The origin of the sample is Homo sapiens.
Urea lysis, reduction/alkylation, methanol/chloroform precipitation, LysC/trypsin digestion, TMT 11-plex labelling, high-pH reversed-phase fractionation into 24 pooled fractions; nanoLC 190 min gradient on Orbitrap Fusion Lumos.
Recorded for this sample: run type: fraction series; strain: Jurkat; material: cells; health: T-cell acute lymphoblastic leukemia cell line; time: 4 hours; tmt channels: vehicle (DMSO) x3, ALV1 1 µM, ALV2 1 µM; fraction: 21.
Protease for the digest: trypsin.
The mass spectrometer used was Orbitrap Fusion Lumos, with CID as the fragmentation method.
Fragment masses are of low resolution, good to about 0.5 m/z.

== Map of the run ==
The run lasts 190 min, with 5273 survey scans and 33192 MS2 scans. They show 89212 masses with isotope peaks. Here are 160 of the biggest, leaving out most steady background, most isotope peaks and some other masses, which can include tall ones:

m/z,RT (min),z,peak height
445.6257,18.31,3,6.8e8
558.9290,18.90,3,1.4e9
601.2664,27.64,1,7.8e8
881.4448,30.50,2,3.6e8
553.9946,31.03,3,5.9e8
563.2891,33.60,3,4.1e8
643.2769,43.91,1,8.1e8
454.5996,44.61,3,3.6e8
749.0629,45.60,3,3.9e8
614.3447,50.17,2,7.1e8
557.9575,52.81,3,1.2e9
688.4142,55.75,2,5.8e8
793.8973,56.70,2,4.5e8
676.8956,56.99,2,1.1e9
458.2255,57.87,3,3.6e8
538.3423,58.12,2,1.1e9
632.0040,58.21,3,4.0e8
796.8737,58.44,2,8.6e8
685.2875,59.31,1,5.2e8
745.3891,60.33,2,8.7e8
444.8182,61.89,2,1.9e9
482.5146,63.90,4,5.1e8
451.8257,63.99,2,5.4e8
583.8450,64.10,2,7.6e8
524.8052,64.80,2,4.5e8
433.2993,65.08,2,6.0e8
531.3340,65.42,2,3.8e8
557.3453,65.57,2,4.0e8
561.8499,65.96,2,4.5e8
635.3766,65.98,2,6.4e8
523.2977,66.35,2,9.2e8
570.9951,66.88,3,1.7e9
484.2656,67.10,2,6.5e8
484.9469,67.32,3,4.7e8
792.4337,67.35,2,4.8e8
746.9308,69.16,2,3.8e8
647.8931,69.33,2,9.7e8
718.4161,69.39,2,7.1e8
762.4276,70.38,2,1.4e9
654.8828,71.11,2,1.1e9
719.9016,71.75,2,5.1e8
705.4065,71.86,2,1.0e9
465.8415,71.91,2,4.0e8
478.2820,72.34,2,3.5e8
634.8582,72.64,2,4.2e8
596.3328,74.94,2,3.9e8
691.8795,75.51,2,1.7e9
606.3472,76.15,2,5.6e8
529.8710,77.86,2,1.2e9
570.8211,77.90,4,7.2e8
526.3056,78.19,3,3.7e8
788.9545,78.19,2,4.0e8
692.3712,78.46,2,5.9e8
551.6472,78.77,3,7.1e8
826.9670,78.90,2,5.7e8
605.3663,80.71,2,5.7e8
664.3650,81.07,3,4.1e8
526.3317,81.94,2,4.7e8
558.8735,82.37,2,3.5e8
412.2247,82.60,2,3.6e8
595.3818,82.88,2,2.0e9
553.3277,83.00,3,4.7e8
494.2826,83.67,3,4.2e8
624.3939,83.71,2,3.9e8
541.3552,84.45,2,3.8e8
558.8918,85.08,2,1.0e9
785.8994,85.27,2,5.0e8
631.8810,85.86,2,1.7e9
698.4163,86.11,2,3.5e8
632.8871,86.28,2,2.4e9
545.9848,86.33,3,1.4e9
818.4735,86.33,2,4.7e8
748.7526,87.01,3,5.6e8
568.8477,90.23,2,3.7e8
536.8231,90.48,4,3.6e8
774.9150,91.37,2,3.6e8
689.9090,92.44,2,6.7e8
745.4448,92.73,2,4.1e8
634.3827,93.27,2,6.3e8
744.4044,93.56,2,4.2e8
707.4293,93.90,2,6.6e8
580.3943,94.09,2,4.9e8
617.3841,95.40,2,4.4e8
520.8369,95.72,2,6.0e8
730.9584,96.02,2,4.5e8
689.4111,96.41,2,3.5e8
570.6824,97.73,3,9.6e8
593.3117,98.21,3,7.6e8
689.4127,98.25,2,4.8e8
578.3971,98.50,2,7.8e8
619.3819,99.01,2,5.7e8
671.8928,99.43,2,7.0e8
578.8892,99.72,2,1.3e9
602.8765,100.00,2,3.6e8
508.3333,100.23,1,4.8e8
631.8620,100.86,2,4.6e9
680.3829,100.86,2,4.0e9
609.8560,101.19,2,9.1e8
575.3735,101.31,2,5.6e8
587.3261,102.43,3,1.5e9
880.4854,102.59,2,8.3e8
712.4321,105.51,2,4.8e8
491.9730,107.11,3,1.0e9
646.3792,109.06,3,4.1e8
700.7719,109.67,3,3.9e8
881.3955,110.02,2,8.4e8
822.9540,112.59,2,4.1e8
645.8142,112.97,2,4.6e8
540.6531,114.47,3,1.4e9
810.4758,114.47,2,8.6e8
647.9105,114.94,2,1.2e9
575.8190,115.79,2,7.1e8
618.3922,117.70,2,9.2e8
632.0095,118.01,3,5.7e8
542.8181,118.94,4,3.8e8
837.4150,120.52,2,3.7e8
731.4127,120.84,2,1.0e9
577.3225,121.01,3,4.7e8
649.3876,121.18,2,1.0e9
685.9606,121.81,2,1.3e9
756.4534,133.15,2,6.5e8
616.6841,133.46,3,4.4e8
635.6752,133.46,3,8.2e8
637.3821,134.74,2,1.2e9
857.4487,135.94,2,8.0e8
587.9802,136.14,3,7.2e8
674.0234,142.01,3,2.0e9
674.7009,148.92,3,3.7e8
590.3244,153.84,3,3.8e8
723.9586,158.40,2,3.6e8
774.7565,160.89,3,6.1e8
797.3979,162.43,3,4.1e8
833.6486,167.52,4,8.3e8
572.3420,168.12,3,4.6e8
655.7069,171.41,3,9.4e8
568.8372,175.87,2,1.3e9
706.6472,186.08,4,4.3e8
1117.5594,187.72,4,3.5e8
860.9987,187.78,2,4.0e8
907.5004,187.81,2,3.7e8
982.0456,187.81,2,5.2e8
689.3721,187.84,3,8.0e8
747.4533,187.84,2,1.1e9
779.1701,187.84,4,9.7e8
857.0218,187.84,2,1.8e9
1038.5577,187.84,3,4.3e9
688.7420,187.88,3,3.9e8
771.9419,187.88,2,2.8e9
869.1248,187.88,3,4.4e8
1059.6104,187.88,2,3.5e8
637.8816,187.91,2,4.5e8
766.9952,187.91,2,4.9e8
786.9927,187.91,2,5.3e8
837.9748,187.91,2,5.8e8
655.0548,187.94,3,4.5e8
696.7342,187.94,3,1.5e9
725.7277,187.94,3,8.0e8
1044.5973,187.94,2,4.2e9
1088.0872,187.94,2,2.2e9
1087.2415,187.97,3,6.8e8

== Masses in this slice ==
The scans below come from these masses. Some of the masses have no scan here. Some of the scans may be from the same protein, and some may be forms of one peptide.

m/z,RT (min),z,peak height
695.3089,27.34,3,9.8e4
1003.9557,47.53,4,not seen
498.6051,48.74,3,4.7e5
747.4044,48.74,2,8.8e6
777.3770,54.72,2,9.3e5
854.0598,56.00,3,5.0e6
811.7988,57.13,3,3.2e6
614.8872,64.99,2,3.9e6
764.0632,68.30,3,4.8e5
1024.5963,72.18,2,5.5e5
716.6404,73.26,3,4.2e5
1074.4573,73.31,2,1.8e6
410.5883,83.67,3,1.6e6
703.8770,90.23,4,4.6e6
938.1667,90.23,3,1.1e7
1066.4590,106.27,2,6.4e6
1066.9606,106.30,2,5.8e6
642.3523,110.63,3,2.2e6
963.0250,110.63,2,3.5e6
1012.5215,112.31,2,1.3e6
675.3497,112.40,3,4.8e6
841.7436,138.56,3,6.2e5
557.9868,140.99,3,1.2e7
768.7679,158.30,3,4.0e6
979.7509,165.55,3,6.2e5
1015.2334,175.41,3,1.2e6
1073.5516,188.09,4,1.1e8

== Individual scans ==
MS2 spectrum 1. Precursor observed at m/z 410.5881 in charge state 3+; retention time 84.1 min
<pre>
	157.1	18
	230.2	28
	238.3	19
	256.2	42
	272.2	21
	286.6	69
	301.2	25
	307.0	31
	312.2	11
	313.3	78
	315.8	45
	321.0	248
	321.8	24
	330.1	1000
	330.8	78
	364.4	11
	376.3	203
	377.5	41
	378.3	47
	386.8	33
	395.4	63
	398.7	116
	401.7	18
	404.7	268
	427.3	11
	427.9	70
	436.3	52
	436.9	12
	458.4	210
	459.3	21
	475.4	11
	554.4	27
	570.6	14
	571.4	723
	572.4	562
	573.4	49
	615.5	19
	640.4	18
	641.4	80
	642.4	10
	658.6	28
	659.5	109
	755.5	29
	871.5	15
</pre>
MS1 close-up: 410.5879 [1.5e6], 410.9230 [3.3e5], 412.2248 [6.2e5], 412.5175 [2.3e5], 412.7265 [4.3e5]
Possible peptides:
- (tmt)-VEEAPVK(tmt) - 98%
Source protein: Biorientation of chromosomes in cell division protein 1-like 1 (BOD1L1, Q8NFC6)
Ion assignments: b4-H2O++ (321.0); b4++ (330.1); y1 (376.3); y1 isotope (377.5); y5++ (386.8); precursor-H2O+++ (404.7); b6++ (427.9); b2 (458.4); b2 isotope (459.3); y2 (475.4); y3-H2O (554.4); b4 (658.6); b5 (755.5)

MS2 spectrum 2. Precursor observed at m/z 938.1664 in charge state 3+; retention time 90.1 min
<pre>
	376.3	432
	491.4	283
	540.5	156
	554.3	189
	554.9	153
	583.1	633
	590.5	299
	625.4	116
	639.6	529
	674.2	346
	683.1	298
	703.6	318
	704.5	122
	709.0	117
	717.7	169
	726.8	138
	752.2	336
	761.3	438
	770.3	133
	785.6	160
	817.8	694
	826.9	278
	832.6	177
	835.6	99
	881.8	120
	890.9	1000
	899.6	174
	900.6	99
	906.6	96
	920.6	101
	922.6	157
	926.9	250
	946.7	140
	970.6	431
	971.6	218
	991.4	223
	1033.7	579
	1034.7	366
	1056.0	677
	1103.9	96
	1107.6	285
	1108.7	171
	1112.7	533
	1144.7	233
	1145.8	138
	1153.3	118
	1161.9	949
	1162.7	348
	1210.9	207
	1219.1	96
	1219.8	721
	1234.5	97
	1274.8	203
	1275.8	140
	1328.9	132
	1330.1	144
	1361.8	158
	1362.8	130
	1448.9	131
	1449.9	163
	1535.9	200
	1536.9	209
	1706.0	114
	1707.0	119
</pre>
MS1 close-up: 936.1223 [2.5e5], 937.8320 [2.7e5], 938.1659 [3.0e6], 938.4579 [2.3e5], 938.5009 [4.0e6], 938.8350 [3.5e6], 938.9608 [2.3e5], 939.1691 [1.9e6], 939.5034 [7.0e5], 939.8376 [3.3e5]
Possible peptides:
- (tmt)-VQAQENAHGLSSSLQSNELVDK(tmt) - 99%
Source protein: Zinc finger CCHC domain-containing protein 7 (ZCCHC7, Q8N3Z6)
Ion assignments: y1 (376.3); y2 (491.4); b8++ (554.3); b9++ (583.1); y3 (590.5); b10++ (639.6); b11-H2O++ (674.2); b11++ (683.1); y4 (703.6); y4 isotope (704.5); b12++ (726.8); b13++ (770.3); b5 (785.6); b14++ (826.9); y5 (832.6); b15++ (890.9); b6 (899.6); b6 isotope (900.6); y6 (946.7); b7 (970.6); b7 isotope (971.6); b17++ (991.4); y7 (1033.7); y7 isotope (1034.7); b8 (1107.6); b8 isotope (1108.7); y8-NH3 (1144.7); y8-NH3 isotope (1145.8); b20++ (1161.9); b21++ (1219.1); y9 (1274.8); y9 isotope (1275.8); y10 (1361.8); y10 isotope (1362.8); y11 (1448.9); y12 (1535.9); y12 isotope (1536.9); y14 (1706.0); y14 isotope (1707.0)

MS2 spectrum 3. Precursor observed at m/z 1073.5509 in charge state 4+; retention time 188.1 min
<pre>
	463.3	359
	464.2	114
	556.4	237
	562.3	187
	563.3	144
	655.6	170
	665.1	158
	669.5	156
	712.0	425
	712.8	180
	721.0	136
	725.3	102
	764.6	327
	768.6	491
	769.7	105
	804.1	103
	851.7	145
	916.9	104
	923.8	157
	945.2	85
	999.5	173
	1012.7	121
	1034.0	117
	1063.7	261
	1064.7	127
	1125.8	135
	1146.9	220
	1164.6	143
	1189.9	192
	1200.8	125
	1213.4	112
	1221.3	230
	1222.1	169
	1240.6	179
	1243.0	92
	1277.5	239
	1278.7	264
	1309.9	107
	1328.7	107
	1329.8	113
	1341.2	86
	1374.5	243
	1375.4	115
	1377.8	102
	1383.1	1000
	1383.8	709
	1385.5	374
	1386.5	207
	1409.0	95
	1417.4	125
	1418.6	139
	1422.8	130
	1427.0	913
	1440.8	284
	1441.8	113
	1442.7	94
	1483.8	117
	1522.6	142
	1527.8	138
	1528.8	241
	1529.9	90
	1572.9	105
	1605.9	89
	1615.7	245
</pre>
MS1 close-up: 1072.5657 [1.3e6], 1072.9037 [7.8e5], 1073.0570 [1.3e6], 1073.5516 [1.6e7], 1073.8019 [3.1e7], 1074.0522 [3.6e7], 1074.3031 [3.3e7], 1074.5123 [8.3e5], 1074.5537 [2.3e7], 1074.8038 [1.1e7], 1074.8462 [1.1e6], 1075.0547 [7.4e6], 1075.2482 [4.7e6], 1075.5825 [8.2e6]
Possible peptides:
- (tmt)-NLVLVDELDSLSPILFC(cam)QIADLANEDTPQLYVAC(cam)GR - 90%
Source protein: Splicing factor 3B subunit 3 (SF3B3, Q15393)
Ion assignments: y4 (463.3); y4 isotope (464.2); b3 (556.4); y5 (562.3); b4 (669.5); y6 (725.3); b12++ (764.6); b5 (768.6); b5 isotope (769.7); b7 (1012.7); y9 (1063.7); y9 isotope (1064.7); b8 (1125.8); y10 (1164.6); y21++ (1221.3); b9 (1240.6); y22++ (1277.5); y24++ (1383.1); b23++ (1385.5); y25-H2O++ (1417.4); b11-H2O (1422.8); b11 (1440.8); b11 isotope (1441.8); y13 (1522.6); b12 (1527.8); b27-H2O++ (1605.9)

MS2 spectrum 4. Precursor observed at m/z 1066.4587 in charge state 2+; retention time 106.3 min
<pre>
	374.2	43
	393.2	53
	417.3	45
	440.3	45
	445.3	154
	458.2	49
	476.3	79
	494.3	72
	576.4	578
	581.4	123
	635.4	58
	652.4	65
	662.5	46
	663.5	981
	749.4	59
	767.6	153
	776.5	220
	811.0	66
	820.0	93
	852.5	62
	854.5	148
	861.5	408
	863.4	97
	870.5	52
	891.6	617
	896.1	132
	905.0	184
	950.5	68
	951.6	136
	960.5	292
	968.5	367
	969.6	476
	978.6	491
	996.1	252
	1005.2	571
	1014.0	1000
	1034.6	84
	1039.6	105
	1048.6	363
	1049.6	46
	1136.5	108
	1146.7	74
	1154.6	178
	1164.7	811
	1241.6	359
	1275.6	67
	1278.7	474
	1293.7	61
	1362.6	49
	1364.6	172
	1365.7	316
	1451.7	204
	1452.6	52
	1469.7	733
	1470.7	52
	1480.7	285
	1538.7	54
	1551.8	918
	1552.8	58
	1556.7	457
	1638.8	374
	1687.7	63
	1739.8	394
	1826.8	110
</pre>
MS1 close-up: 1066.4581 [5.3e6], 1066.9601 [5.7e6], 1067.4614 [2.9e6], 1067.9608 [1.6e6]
Possible peptides:
- (tmt)-SGAMSPMSWNSDASTSEAS - 99%
Source protein: FAS-associated death domain protein (FADD, Q13158)
Ion assignments: b2 (374.2); y4 (393.2); a3 (417.3); b3 (445.3); y5-H2O (476.3); y5 (494.3); b4 (576.4); y6 (581.4); a5 (635.4); y7 (652.4); b5 (663.5); y8-H2O (749.4); y8 (767.6); y9 (854.5); a7 (863.4); b7 (891.6); b8-H2O (960.5); y10 (968.5); b8 (978.6); y11-H2O (1136.5); b9-H2O (1146.7); y11 (1154.6); b9 (1164.7); y12 (1241.6); b10 (1278.7); b11 (1365.7); y14-H2O (1451.7); y14 (1469.7); y14 isotope (1470.7); b12 (1480.7); y15-H2O (1538.7); b13 (1551.8); b13 isotope (1552.8); y15 (1556.7); b14 (1638.8); y16 (1687.7); b15 (1739.8); b16 (1826.8)

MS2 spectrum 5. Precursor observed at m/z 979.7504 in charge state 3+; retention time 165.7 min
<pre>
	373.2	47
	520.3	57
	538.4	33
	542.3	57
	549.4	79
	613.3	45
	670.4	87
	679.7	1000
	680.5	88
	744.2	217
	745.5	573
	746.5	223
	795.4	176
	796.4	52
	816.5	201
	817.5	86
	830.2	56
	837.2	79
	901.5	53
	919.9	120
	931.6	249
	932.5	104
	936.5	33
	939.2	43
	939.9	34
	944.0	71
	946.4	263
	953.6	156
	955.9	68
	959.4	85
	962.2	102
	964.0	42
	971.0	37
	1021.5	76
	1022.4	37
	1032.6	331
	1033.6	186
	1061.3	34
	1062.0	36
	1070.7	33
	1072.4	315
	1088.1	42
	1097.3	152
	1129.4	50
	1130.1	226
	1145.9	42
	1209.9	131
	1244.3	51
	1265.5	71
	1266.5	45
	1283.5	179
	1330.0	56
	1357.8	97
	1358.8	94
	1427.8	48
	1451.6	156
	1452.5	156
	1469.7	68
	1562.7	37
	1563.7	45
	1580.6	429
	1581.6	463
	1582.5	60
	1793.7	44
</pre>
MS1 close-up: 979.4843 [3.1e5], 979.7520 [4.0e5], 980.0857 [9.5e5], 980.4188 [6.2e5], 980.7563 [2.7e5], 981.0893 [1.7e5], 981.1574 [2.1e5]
Possible peptides:
- GEDAFC(cam)DPEDEWEPDITDAPVSSLSR - 99%
Source protein: Kinesin-like protein KIF14 (KIF14, Q15058)
Ion assignments: b4 (373.2); b5 (520.3); y5 (549.4); y13-H2O++ (670.4); y13++ (679.7); y14++ (744.2); y7 (745.5); y7 isotope (746.5); b7 (795.4); b7 isotope (796.4); y8 (816.5); y8 isotope (817.5); y15++ (837.2); y16++ (901.5); y9 (931.6); y9 isotope (932.5); b16++ (953.6); y17++ (959.4); b9 (1021.5); b9 isotope (1022.4); y10 (1032.6); y10 isotope (1033.6); y19++ (1072.4); b19-H2O++ (1088.1); b19++ (1097.3); y21++ (1209.9); b11 (1265.5); b11 isotope (1266.5); y22++ (1283.5); y13 (1357.8); y13 isotope (1358.8); b12 (1451.6); b12 isotope (1452.5); b13-H2O (1562.7); b13 (1580.6); b13 isotope (1581.6)

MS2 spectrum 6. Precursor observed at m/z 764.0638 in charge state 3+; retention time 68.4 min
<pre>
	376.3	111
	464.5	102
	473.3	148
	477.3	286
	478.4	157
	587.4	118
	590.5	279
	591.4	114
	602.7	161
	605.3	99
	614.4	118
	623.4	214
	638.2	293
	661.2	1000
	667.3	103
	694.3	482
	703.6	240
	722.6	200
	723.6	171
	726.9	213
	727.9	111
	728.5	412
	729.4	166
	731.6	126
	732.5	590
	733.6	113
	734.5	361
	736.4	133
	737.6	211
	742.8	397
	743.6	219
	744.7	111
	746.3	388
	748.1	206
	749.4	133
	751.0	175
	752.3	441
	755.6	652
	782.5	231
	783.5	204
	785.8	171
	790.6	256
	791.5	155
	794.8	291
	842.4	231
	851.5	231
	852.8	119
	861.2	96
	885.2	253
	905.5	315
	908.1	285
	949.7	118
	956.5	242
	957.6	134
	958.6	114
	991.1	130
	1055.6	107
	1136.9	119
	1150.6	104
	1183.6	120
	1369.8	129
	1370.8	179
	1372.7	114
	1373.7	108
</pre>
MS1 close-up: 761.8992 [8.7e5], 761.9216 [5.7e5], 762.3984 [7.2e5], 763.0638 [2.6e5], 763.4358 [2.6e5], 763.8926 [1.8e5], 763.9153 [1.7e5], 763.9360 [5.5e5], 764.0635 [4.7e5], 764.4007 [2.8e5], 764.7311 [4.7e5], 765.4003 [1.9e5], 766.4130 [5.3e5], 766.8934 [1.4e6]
Possible peptides:
- (tmt)-LEDNSETNAC(cam)HSLITK(tmt) - 80%
- anything else - 20%
Source protein: Endoplasmic reticulum membrane-associated RNA degradation protein (ERMARD, Q5T6L9), if the peptide is right
Ion assignments: y1 (376.3); y6++ (464.5); y2 (477.3); b3 (587.4); y3 (590.5); y3 isotope (591.4); b9++ (602.7); y4 (703.6); b11++ (751.0); y11++ (752.3); y5 (790.6); y5 isotope (791.5); y13++ (852.8)

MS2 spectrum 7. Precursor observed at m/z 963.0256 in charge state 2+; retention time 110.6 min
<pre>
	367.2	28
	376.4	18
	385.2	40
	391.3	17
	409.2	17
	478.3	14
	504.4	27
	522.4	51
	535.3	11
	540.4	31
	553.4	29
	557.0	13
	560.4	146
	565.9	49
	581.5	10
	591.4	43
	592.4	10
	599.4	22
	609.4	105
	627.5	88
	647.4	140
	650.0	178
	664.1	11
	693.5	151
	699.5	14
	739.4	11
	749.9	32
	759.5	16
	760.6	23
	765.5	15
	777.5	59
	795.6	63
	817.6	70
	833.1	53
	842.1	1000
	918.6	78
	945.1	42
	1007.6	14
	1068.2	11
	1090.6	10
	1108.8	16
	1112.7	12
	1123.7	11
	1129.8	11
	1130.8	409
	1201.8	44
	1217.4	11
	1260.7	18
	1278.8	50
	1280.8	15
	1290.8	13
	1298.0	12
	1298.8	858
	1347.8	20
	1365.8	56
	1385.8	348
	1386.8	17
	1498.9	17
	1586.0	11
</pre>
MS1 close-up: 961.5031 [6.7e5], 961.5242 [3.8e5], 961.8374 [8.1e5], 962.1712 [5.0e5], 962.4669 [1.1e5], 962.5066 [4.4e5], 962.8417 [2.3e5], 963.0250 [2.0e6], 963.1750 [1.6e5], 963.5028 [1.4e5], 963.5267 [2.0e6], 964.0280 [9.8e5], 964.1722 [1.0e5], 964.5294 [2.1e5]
Possible peptides:
- ELPSLSPAPDTGLSPSK(tmt) - 99%
Source protein: Phosphatidylinositol 4-kinase beta (PI4KB, Q9UBF8)
Ion assignments: y1 (376.4); b5-H2O (522.4); b5 (540.4); y3 (560.4); y9++ (565.9); a6 (599.4); b6-H2O (609.4); b6 (627.5); y4 (647.4); y11++ (650.0); y12++ (693.5); y13++ (749.9); y5 (760.6); b8-H2O (777.5); b8 (795.6); y6 (817.6); y15-H2O++ (833.1); y15++ (842.1); y7 (918.6); b10 (1007.6); b11-H2O (1090.6); y9 (1130.8); y10 (1201.8); b13 (1278.8); y11 (1298.8); b14-H2O (1347.8); b14 (1365.8); y12 (1385.8); y12 isotope (1386.8)

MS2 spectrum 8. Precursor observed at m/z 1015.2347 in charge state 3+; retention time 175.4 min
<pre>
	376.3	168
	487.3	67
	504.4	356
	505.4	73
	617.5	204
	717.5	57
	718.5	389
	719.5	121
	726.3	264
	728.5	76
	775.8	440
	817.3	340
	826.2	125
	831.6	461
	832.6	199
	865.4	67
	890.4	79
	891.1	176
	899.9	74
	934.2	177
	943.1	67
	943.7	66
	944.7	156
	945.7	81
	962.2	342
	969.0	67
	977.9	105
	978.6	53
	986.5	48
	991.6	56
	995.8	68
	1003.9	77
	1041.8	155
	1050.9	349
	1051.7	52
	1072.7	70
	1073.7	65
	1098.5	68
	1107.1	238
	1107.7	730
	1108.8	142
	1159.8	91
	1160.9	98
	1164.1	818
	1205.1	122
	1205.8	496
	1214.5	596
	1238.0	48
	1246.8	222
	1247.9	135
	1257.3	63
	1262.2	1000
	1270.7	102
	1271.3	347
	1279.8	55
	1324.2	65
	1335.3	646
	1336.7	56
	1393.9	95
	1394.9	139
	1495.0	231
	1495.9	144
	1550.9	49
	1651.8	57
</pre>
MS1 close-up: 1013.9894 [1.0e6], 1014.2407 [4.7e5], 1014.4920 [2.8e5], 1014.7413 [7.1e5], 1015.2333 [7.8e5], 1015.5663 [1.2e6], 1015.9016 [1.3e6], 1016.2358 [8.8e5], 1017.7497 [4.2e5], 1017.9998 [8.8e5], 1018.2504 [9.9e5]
Possible peptides:
- (tmt)-EQLQHLETQNVTFSSQILTLQK(tmt) - 99%
Source protein: Protein Daple (CCDC88C, Q9P219)
Ion assignments: y1 (376.3); b2 (487.3); y2 (504.4); y2 isotope (505.4); y3 (617.5); y4 (718.5); y4 isotope (719.5); b10++ (726.3); b4 (728.5); b11++ (775.8); b12++ (826.2); y5 (831.6); y5 isotope (832.6); b5 (865.4); b14-H2O++ (934.2); b14++ (943.1); y6 (944.7); y6 isotope (945.7); b15-H2O++ (977.9); b6 (978.6); b15++ (986.5); b16-H2O++ (1041.8); b16++ (1050.9); y7 (1072.7); b17++ (1107.1); b7 (1107.7); b7 isotope (1108.8); y8 (1159.8); b18++ (1164.1); b19-H2O++ (1205.1); b19++ (1214.5); y9 (1246.8); y9 isotope (1247.9); b20++ (1270.7); b9 (1336.7); y10 (1393.9); y11 (1495.0); y11 isotope (1495.9)

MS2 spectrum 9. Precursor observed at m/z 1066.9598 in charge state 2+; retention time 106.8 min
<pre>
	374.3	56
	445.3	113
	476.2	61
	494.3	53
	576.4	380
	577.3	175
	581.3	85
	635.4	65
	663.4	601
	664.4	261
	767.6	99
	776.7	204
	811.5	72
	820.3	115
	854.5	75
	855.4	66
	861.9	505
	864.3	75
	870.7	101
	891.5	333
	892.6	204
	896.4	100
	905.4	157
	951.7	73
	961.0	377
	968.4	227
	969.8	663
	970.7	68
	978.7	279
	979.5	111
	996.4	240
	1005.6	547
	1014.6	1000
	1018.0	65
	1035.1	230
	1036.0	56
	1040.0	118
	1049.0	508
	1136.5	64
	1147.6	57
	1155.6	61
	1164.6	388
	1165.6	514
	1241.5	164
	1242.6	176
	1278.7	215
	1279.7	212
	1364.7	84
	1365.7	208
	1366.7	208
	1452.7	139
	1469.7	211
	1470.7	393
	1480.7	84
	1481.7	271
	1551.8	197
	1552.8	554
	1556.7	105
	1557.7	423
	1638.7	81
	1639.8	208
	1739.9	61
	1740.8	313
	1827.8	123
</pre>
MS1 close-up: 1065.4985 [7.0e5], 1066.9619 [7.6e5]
Relative to scan 4, this peptide measures about 1.00 Da heavier. Shared peaks include that scan's b4, b5, b7, b8, b9, y5, y6 and y9.
Possible peptides:
- (tmt)-SGAMSPMSWN(deam)SDASTSEAS - 65%
- (tmt)-SGAMSPMSWNSDASTSEAS with an M+1 precursor - 25%
A deamidated peptide is hard to tell from a heavier isotope of the unmodified one.
Source protein: FAS-associated death domain protein (FADD, Q13158)
Ion assignments, assuming the first: b2 (374.3); b3 (445.3); y5-H2O (476.2); y5 (494.3); b4 (576.4); b4 isotope (577.3); y6 (581.3); b5 (663.4); b5 isotope (664.4); y9 (854.5); b7 (891.5); b7 isotope (892.6); b8 (978.7); b9-NH3 (1147.6); y11 (1155.6); b9 (1164.6); y12 (1242.6); b11 (1366.7); y14-H2O (1452.7); y14 (1470.7); b12 (1481.7); b13 (1552.8); y15 (1557.7); b14 (1639.8); b15 (1740.8); b16 (1827.8)

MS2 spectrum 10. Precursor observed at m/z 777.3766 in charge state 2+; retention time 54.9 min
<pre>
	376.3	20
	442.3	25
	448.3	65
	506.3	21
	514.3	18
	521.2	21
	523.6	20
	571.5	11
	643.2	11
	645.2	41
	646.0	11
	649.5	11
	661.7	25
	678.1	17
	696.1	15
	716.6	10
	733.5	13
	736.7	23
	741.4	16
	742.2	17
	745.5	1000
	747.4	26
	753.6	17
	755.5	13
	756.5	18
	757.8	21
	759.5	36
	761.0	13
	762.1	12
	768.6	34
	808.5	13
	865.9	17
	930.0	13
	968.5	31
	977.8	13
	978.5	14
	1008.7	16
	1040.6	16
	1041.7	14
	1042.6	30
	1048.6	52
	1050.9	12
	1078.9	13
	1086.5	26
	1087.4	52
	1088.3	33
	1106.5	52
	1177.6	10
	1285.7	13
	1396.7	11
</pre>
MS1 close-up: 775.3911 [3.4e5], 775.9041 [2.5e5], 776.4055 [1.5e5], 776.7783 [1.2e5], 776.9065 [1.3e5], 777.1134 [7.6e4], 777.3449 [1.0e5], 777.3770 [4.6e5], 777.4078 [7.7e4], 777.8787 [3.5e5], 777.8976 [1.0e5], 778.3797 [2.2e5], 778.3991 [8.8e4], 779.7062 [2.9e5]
Possible peptides:
- (tmt)-M(ox)EPSPFGDVSSR - 40%
- anything else - 60%
Source protein: Akirin-2 (AKIRIN2, Q53H80), if the peptide is right
Ion assignments: y4 (448.3); b2 (506.3); a5 (759.5); precursor-H2O++ (768.6); y10 (1048.6); b8 (1106.5)

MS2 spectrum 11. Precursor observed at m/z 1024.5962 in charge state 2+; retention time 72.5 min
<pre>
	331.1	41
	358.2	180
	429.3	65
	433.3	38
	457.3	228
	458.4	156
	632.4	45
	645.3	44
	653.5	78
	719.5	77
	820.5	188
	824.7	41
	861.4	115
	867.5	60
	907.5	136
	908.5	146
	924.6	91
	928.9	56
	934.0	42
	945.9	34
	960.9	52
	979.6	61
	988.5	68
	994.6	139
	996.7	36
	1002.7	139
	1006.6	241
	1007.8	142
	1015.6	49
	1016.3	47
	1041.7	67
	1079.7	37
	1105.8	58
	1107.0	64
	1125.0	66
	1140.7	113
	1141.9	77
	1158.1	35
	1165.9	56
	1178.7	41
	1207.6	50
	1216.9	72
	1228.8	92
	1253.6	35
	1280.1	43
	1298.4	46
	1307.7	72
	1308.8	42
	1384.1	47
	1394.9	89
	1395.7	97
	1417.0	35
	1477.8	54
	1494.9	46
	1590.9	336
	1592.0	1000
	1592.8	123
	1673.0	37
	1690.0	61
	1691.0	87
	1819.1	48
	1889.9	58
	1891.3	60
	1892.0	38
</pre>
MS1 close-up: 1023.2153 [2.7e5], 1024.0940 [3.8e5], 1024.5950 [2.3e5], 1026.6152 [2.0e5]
Possible peptides:
- (tmt)-QVPVSTTVVSTSQAGK(tmt) with an M+1 precursor - 99%
Source protein: Nuclear factor related to kappa-B-binding protein (NFRKB, Q6P4R8)
Ion assignments: b1 (358.2); a2 (429.3); y2 (433.3); b2 (457.3); y4 (632.4); b4 (653.5); y5 (719.5); y6 (820.5); y7 (907.5); b7-H2O (924.6); y8-H2O (988.5); y8 (1006.6); b8 (1041.7); y9 (1105.8); b9 (1140.7); b9 isotope (1141.9); y11 (1307.7); y11 isotope (1308.8); y12 (1394.9); y12 isotope (1395.7); y14 (1590.9); y15-NH3 (1673.0); y15 (1690.0)

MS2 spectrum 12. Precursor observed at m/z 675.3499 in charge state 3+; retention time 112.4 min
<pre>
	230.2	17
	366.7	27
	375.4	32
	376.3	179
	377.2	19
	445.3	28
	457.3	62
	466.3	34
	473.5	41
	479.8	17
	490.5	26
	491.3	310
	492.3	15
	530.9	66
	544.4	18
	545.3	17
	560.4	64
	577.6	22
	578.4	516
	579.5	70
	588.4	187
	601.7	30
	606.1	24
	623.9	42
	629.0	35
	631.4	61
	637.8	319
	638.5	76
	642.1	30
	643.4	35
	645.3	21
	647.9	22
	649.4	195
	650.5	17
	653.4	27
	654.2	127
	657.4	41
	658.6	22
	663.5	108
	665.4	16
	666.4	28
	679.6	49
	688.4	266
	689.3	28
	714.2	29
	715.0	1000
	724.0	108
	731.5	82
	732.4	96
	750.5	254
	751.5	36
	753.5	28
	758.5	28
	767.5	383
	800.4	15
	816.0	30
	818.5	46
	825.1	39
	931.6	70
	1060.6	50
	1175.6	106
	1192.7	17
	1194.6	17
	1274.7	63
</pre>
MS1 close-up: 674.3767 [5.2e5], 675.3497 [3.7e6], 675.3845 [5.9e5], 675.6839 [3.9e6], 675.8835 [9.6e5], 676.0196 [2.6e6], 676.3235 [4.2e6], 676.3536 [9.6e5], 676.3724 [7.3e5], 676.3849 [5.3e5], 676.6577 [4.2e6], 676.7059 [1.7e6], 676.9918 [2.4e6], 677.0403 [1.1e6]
Possible peptides:
- (tmt)-SNNWSLEDVTASDK(tmt) - 99%
Source protein: Maternal embryonic leucine zipper kinase (MELK, Q14680)
Ion assignments: y1 (376.3); y1 isotope (377.2); y2 (491.3); y2 isotope (492.3); b7++ (530.9); y3-H2O (560.4); y3 (578.4); b8++ (588.4); b9-H2O++ (629.0); y4-H2O (631.4); b9++ (637.8); y4 (649.4); y4 isotope (650.5); b10-H2O++ (679.6); b10++ (688.4); b11-H2O++ (715.0); b11++ (724.0); b4 (731.5); y5-H2O (732.4); y5 (750.5); y5 isotope (751.5); b12-H2O++ (758.5); b12++ (767.5); b13-H2O++ (816.0); b5 (818.5); b13++ (825.1); b6 (931.6); b7 (1060.6); b8 (1175.6); b9 (1274.7)

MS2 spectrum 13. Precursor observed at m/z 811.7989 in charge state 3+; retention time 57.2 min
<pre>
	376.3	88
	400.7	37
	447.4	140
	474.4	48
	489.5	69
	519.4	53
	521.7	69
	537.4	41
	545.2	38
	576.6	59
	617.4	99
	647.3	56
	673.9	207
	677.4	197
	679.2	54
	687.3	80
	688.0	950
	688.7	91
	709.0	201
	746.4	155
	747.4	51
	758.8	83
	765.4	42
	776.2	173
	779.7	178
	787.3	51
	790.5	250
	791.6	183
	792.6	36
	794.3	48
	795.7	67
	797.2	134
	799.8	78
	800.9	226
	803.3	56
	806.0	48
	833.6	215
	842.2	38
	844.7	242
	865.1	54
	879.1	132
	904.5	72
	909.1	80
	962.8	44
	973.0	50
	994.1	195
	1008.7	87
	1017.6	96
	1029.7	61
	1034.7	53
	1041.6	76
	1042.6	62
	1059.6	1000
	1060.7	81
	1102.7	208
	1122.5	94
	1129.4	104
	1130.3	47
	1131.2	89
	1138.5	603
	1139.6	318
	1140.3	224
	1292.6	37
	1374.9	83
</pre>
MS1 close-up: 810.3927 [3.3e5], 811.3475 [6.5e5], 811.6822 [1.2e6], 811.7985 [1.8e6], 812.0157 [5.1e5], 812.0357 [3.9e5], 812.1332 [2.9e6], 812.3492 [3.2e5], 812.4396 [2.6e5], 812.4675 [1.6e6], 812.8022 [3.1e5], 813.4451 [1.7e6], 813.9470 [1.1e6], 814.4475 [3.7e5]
Possible peptides:
- (tmt)-STAQEGTLK(tmt)PEGVTEAK(tmt) - 99%
Source protein: Peroxisome proliferator-activated receptor gamma coactivator-related protein 1 (PPRC1, Q5VV67)
Ion assignments: y1 (376.3); y2 (447.4); b4 (617.4); y4 (677.4); b9++ (688.0); y9++ (709.0); b5 (746.4); b5 isotope (747.4); b11++ (800.9); y6 (833.6); y12++ (844.7); b13++ (879.1); b7 (904.5); y13++ (909.1); y14++ (973.0); b15++ (994.1); y15++ (1008.7); b8 (1017.6); b16++ (1029.7); y8-H2O (1041.6); y8 (1059.6); y8 isotope (1060.7); b9 (1374.9)

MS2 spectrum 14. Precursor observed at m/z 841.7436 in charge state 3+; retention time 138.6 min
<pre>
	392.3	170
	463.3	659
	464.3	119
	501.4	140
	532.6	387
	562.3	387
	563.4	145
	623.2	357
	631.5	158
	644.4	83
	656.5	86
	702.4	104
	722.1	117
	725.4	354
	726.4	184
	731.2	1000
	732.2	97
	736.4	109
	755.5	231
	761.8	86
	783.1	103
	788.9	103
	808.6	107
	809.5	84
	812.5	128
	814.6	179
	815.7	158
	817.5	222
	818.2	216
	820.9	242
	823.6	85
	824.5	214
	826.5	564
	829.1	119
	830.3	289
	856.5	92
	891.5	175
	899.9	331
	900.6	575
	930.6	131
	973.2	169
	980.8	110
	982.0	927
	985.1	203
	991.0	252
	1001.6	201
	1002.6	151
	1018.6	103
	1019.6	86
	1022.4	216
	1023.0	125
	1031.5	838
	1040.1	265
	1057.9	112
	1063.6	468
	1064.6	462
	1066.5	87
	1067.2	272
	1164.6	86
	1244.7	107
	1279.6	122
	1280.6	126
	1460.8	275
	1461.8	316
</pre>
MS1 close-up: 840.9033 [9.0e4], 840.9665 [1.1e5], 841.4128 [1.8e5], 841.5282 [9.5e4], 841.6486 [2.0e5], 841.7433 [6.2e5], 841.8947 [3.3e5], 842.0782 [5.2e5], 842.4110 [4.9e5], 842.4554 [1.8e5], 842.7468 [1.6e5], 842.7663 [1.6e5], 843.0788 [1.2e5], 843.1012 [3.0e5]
Relative to scan 3, the neutral mass is about 1767.97 Da lighter. Shared peaks include that scan's y4, y5, y6, y9 and y10.
Possible peptides:
- (tmt)-C(cam)QIADLANEDTPQLYVAC(cam)GR - 99%
Source protein: Splicing factor 3B subunit 3 (SF3B3, Q15393)
Ion assignments: y3 (392.3); y4 (463.3); y4 isotope (464.3); y9++ (532.6); y5 (562.3); y5 isotope (563.4); b3 or y11-H2O++ (631.5); b4 (702.4); b11-H2O++ (722.1); y6 (725.4); y6 isotope (726.4); b11++ (731.2); y13++ (761.8); b5 (817.5); b14++ (899.9); b6 (930.6); b7 (1001.6); b7 isotope (1002.6); b16++ (1031.5); y9 (1063.6); b17++ (1066.5); y10 (1164.6); b9 (1244.7); y11 (1279.6); b11 (1460.8)

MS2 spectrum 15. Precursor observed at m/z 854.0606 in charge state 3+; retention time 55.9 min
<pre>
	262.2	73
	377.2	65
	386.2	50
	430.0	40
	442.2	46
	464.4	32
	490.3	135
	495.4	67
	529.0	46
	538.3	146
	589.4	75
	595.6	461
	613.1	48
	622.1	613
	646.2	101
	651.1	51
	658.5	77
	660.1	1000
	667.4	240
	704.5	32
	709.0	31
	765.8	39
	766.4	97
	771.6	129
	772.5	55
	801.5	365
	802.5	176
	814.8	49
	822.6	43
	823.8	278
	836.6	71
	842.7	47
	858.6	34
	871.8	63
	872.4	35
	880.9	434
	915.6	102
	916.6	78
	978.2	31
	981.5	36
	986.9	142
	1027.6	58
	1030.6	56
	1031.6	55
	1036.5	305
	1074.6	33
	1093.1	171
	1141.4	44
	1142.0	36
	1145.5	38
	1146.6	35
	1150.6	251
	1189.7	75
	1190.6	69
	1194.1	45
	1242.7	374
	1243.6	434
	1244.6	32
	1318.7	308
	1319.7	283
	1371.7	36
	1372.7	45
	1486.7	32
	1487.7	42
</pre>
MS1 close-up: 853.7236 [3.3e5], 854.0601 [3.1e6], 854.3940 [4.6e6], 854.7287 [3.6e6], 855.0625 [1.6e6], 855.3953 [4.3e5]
Possible peptides:
- (tmt)-QHYLSSEDEPDDNPDVLDSR - 99%
Source protein: Biorientation of chromosomes in cell division protein 1-like 1 (BOD1L1, Q8NFC6)
Ion assignments: y2 (262.2); y3 (377.2); b5++ (430.0); y4 (490.3); b2 (495.4); b7++ (538.3); y5 (589.4); b8++ (595.6); y11++ (622.1); b3 (658.5); b9++ (660.1); y6 (704.5); b4 (771.6); b4 isotope (772.5); y7 (801.5); y7 isotope (802.5); b12++ (823.8); b5 (858.6); b13++ (880.9); y8 (915.6); b15++ (986.9); y9 (1030.6); b16++ (1036.5); b7 (1074.6); y10 (1145.5); b8 (1189.7); b8 isotope (1190.6); y11 (1242.7); b9 (1318.7); b9 isotope (1319.7); y12 (1371.7); y13 (1486.7)

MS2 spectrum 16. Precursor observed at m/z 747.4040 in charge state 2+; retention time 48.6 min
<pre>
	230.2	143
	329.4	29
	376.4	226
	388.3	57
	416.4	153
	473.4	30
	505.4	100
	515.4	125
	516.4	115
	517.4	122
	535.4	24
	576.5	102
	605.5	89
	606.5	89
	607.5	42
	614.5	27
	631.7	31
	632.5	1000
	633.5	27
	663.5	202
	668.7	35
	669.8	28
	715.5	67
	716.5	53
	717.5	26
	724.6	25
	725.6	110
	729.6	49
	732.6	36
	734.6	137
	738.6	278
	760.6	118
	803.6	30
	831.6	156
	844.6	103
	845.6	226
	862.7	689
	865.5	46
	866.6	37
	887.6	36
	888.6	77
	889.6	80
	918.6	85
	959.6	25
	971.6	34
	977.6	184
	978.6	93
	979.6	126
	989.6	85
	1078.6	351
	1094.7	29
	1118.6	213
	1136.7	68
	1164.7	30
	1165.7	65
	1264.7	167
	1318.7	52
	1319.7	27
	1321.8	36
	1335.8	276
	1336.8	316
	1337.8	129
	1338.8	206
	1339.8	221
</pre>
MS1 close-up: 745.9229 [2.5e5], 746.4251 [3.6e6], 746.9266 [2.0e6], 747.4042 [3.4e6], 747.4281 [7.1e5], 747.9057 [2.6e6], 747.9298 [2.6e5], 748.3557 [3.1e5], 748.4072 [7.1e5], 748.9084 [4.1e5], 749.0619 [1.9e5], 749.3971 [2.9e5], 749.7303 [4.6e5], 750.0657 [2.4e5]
Possible peptides:
- (tmt)-WTDQASAEK(tmt) - 99%
Source protein: Biorientation of chromosomes in cell division protein 1-like 1 (BOD1L1, Q8NFC6)
Ion assignments: y1 (376.4); a1 (388.3); b1 (416.4); y2 (505.4); b2 (517.4); y3 (576.5); b3-H2O (614.5); b3 (632.5); b3 isotope (633.5); y4 (663.5); a4 (732.6); y5 (734.6); precursor-H2O++ (738.6); b4 (760.6); a5 (803.6); b5 (831.6); y6-H2O (844.6); y6-NH3 (845.6); y6 (862.7); b6 (918.6); y7-H2O (959.6); b7-H2O (971.6); y7 (977.6); y7 isotope (978.6); b7 (989.6); y8 (1078.6); b8 (1118.6)

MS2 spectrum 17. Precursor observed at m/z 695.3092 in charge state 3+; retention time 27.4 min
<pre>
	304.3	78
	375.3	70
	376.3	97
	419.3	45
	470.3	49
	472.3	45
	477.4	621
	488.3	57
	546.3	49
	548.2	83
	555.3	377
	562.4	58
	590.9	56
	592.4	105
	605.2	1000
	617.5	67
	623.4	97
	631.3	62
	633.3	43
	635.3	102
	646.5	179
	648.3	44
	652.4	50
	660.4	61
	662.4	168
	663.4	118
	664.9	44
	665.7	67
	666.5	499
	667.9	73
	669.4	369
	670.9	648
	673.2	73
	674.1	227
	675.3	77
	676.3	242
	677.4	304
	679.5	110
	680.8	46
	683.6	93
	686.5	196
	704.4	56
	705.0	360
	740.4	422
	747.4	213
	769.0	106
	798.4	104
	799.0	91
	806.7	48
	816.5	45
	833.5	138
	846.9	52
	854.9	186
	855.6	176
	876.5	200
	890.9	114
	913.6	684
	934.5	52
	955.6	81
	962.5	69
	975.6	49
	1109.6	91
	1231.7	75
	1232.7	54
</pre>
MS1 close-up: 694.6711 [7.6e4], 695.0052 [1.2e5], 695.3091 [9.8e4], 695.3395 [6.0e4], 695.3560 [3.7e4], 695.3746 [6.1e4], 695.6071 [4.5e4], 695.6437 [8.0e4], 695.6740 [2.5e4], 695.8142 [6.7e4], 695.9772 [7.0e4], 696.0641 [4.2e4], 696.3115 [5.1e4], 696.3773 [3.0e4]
Possible peptides:
- (tmt)-QQM(ox)AEEM(ox)VEAAGEDER - 99%
Source protein: Splicing factor 3B subunit 3 (SF3B3, Q15393)
Ion assignments: y2 (304.3); y3 (419.3); y9++ (488.3); y4 (548.2); b7++ (555.3); b8++ or y5 (605.2); y11-H2O++ (617.5); b3 (633.3); b9-H2O++ (660.4); b9++ (669.4); y6 (676.3); b4 (704.4); b10++ (705.0); b11++ (740.4); y7 (747.4); b12++ (769.0); b5-NH3 (816.5); b5 or b13++ (833.5); y8 (876.5); b14++ (890.9); a6 (934.5); b15++ (955.6); b6 (962.5); y9 (975.6); b7 (1109.6)

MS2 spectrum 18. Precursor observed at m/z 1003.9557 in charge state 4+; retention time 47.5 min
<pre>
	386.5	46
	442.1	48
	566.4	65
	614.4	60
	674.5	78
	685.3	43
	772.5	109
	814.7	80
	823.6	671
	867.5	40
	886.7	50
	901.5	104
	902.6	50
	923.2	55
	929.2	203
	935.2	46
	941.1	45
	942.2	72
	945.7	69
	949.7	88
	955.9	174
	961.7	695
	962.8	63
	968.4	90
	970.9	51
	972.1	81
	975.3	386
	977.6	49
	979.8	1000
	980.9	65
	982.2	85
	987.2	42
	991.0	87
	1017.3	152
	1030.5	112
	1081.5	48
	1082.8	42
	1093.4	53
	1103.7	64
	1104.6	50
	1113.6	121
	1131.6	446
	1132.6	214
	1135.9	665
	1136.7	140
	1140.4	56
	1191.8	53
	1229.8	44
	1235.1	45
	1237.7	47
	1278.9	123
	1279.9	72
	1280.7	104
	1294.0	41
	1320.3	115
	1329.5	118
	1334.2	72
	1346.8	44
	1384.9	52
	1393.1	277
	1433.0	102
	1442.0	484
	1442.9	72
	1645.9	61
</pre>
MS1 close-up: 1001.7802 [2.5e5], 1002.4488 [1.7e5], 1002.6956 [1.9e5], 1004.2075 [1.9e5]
Possible peptides: no reliable match

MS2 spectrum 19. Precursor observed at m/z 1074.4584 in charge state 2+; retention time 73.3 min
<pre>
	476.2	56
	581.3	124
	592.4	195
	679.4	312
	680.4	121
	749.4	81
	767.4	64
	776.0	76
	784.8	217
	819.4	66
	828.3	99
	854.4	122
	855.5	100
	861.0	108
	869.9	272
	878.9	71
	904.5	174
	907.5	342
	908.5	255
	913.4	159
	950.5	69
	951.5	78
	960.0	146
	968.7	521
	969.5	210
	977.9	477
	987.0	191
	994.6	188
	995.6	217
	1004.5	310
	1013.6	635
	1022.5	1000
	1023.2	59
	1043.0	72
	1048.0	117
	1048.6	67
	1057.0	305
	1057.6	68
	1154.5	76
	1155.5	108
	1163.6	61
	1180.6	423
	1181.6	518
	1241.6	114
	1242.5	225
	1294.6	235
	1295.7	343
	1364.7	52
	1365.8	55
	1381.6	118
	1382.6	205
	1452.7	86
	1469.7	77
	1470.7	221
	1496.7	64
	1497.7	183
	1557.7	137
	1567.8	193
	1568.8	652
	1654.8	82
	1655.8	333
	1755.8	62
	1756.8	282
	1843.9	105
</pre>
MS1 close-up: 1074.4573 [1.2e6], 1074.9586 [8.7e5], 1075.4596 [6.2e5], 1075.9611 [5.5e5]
Against scan 4, the neutral mass is about 16.00 Da heavier. Recurring here: that scan's y6, y8, y9, y11, y12 and y14. Shifted by that mass: that scan's b4 to 592.4, b5 to 679.4, b7 to 907.5, b8 to 994.6, b9 to 1180.6.
Possible peptides:
- (tmt)-SGAM(ox)SPMSWNSDASTSEAS - 99%
Source protein: FAS-associated death domain protein (FADD, Q13158)
Ion assignments: y5-H2O (476.2); y6 (581.3); b4 (592.4); b5 (679.4); b5 isotope (680.4); y8-H2O (749.4); y8 (767.4); y9 (854.4); b7 (907.5); b7 isotope (908.5); y10-H2O (950.5); y10-NH3 (951.5); b8 (994.6); y11 (1154.5); b9-NH3 (1163.6); b9 (1180.6); y12 (1241.6); b10 (1294.6); b11-NH3 (1364.7); b11-NH3 isotope (1365.8); b11 (1381.6); y14-NH3 (1452.7); y14 (1469.7); b12 (1496.7); b13 (1567.8); b14 (1654.8); b15 (1755.8); y17-H2O (1756.8)

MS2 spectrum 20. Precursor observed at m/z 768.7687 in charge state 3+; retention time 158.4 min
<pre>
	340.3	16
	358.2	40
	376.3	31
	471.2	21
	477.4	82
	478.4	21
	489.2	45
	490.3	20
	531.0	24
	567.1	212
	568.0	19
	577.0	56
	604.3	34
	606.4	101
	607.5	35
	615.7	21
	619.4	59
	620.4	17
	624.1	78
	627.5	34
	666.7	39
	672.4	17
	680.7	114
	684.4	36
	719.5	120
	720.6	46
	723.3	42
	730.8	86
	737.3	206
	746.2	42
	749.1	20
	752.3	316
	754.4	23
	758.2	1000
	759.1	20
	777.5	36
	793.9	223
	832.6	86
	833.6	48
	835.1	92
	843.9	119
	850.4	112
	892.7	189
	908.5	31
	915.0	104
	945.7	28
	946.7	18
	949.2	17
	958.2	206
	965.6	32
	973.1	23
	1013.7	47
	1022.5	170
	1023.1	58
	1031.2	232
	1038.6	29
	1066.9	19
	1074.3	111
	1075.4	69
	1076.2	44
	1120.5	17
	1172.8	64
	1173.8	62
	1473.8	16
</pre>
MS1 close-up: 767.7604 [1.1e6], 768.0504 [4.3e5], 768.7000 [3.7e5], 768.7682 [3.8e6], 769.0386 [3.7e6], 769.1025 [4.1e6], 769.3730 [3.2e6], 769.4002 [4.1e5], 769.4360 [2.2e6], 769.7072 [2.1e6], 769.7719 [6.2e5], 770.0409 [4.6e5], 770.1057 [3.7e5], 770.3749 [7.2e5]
Possible peptides:
- (tmt)-MEELREDNIILIETK(tmt) - 99%
Source protein: Protein Daple (CCDC88C, Q9P219)
Ion assignments: y1 (376.3); y2 (477.4); y2 isotope (478.4); b2 (490.3); b7++ (567.1); y3 (606.4); y3 isotope (607.5); b3 (619.4); b3 isotope (620.4); b8++ (624.1); b9++ (680.7); y4 (719.5); y4 isotope (720.6); b10++ (737.3); y5 (832.6); y5 isotope (833.6); y12++ (843.9); b12++ (850.4); b13++ (915.0); y6 (945.7); y6 isotope (946.7); y8 (1172.8)

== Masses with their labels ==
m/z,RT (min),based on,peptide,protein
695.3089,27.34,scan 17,(tmt)-QQM(ox)AEEM(ox)VEAAGEDER,SF3B3
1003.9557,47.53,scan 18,unknown,-
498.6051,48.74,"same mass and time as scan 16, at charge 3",(tmt)-WTDQASAEK(tmt),BOD1L1
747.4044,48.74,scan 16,(tmt)-WTDQASAEK(tmt),BOD1L1
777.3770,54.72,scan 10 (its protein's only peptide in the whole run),(tmt)-M(ox)EPSPFGDVSSR (only a guess),"AKIRIN2, if the peptide is right (rests on one peptide)"
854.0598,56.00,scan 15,(tmt)-QHYLSSEDEPDDNPDVLDSR,BOD1L1
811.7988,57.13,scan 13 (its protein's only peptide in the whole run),(tmt)-STAQEGTLK(tmt)PEGVTEAK(tmt),PPRC1 (rests on one peptide)
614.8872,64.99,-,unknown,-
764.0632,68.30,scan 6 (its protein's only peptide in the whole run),(tmt)-LEDNSETNAC(cam)HSLITK(tmt) (uncertain),"ERMARD, if the peptide is right (rests on one peptide)"
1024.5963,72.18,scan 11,(tmt)-QVPVSTTVVSTSQAGK(tmt) with an M+1 precursor,NFRKB
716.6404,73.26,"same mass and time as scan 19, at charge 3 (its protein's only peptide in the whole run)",(tmt)-SGAM(ox)SPMSWNSDASTSEAS,FADD (rests on one peptide)
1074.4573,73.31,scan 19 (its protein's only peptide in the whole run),(tmt)-SGAM(ox)SPMSWNSDASTSEAS,FADD (rests on one peptide)
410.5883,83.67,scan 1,(tmt)-VEEAPVK(tmt),BOD1L1
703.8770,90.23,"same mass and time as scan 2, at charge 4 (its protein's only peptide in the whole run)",(tmt)-VQAQENAHGLSSSLQSNELVDK(tmt),ZCCHC7 (rests on one peptide)
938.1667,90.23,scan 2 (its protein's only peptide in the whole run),(tmt)-VQAQENAHGLSSSLQSNELVDK(tmt),ZCCHC7 (rests on one peptide)
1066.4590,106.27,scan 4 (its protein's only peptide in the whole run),(tmt)-SGAMSPMSWNSDASTSEAS,FADD (rests on one peptide)
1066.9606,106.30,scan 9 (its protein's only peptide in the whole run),(tmt)-SGAMSPMSWN(deam)SDASTSEAS (uncertain),FADD (rests on one peptide)
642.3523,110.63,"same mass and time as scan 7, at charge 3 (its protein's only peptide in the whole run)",ELPSLSPAPDTGLSPSK(tmt),PI4KB (rests on one peptide)
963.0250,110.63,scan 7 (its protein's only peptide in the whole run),ELPSLSPAPDTGLSPSK(tmt),PI4KB (rests on one peptide)
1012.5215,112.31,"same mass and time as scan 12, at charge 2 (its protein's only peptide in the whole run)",(tmt)-SNNWSLEDVTASDK(tmt),MELK (rests on one peptide)
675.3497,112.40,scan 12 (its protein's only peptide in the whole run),(tmt)-SNNWSLEDVTASDK(tmt),MELK (rests on one peptide)
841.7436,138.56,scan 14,(tmt)-C(cam)QIADLANEDTPQLYVAC(cam)GR,SF3B3
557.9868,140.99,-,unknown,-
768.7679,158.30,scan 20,(tmt)-MEELREDNIILIETK(tmt),CCDC88C
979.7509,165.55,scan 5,GEDAFC(cam)DPEDEWEPDITDAPVSSLSR,KIF14
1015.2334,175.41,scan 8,(tmt)-EQLQHLETQNVTFSSQILTLQK(tmt),CCDC88C
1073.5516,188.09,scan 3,(tmt)-NLVLVDELDSLSPILFC(cam)QIADLANEDTPQLYVAC(cam)GR,SF3B3

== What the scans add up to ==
- Scans 1, 15 and 16: 3 peptides of Biorientation of chromosomes in cell division protein 1-like 1 (BOD1L1, Q8NFC6). These scans cover residues 2613-2621, 2775-2794 and 3041-3047 of its 3051 residues.
- Scans 3, 14 and 17: 3 peptides of Splicing factor 3B subunit 3 (SF3B3, Q15393). These scans cover residues 394-429 and 817-832 of its 1217 residues.
- Scans 8 and 20: 2 peptides of Protein Daple (CCDC88C, Q9P219). These scans cover residues 349-363 and 1078-1099 of its 2028 residues.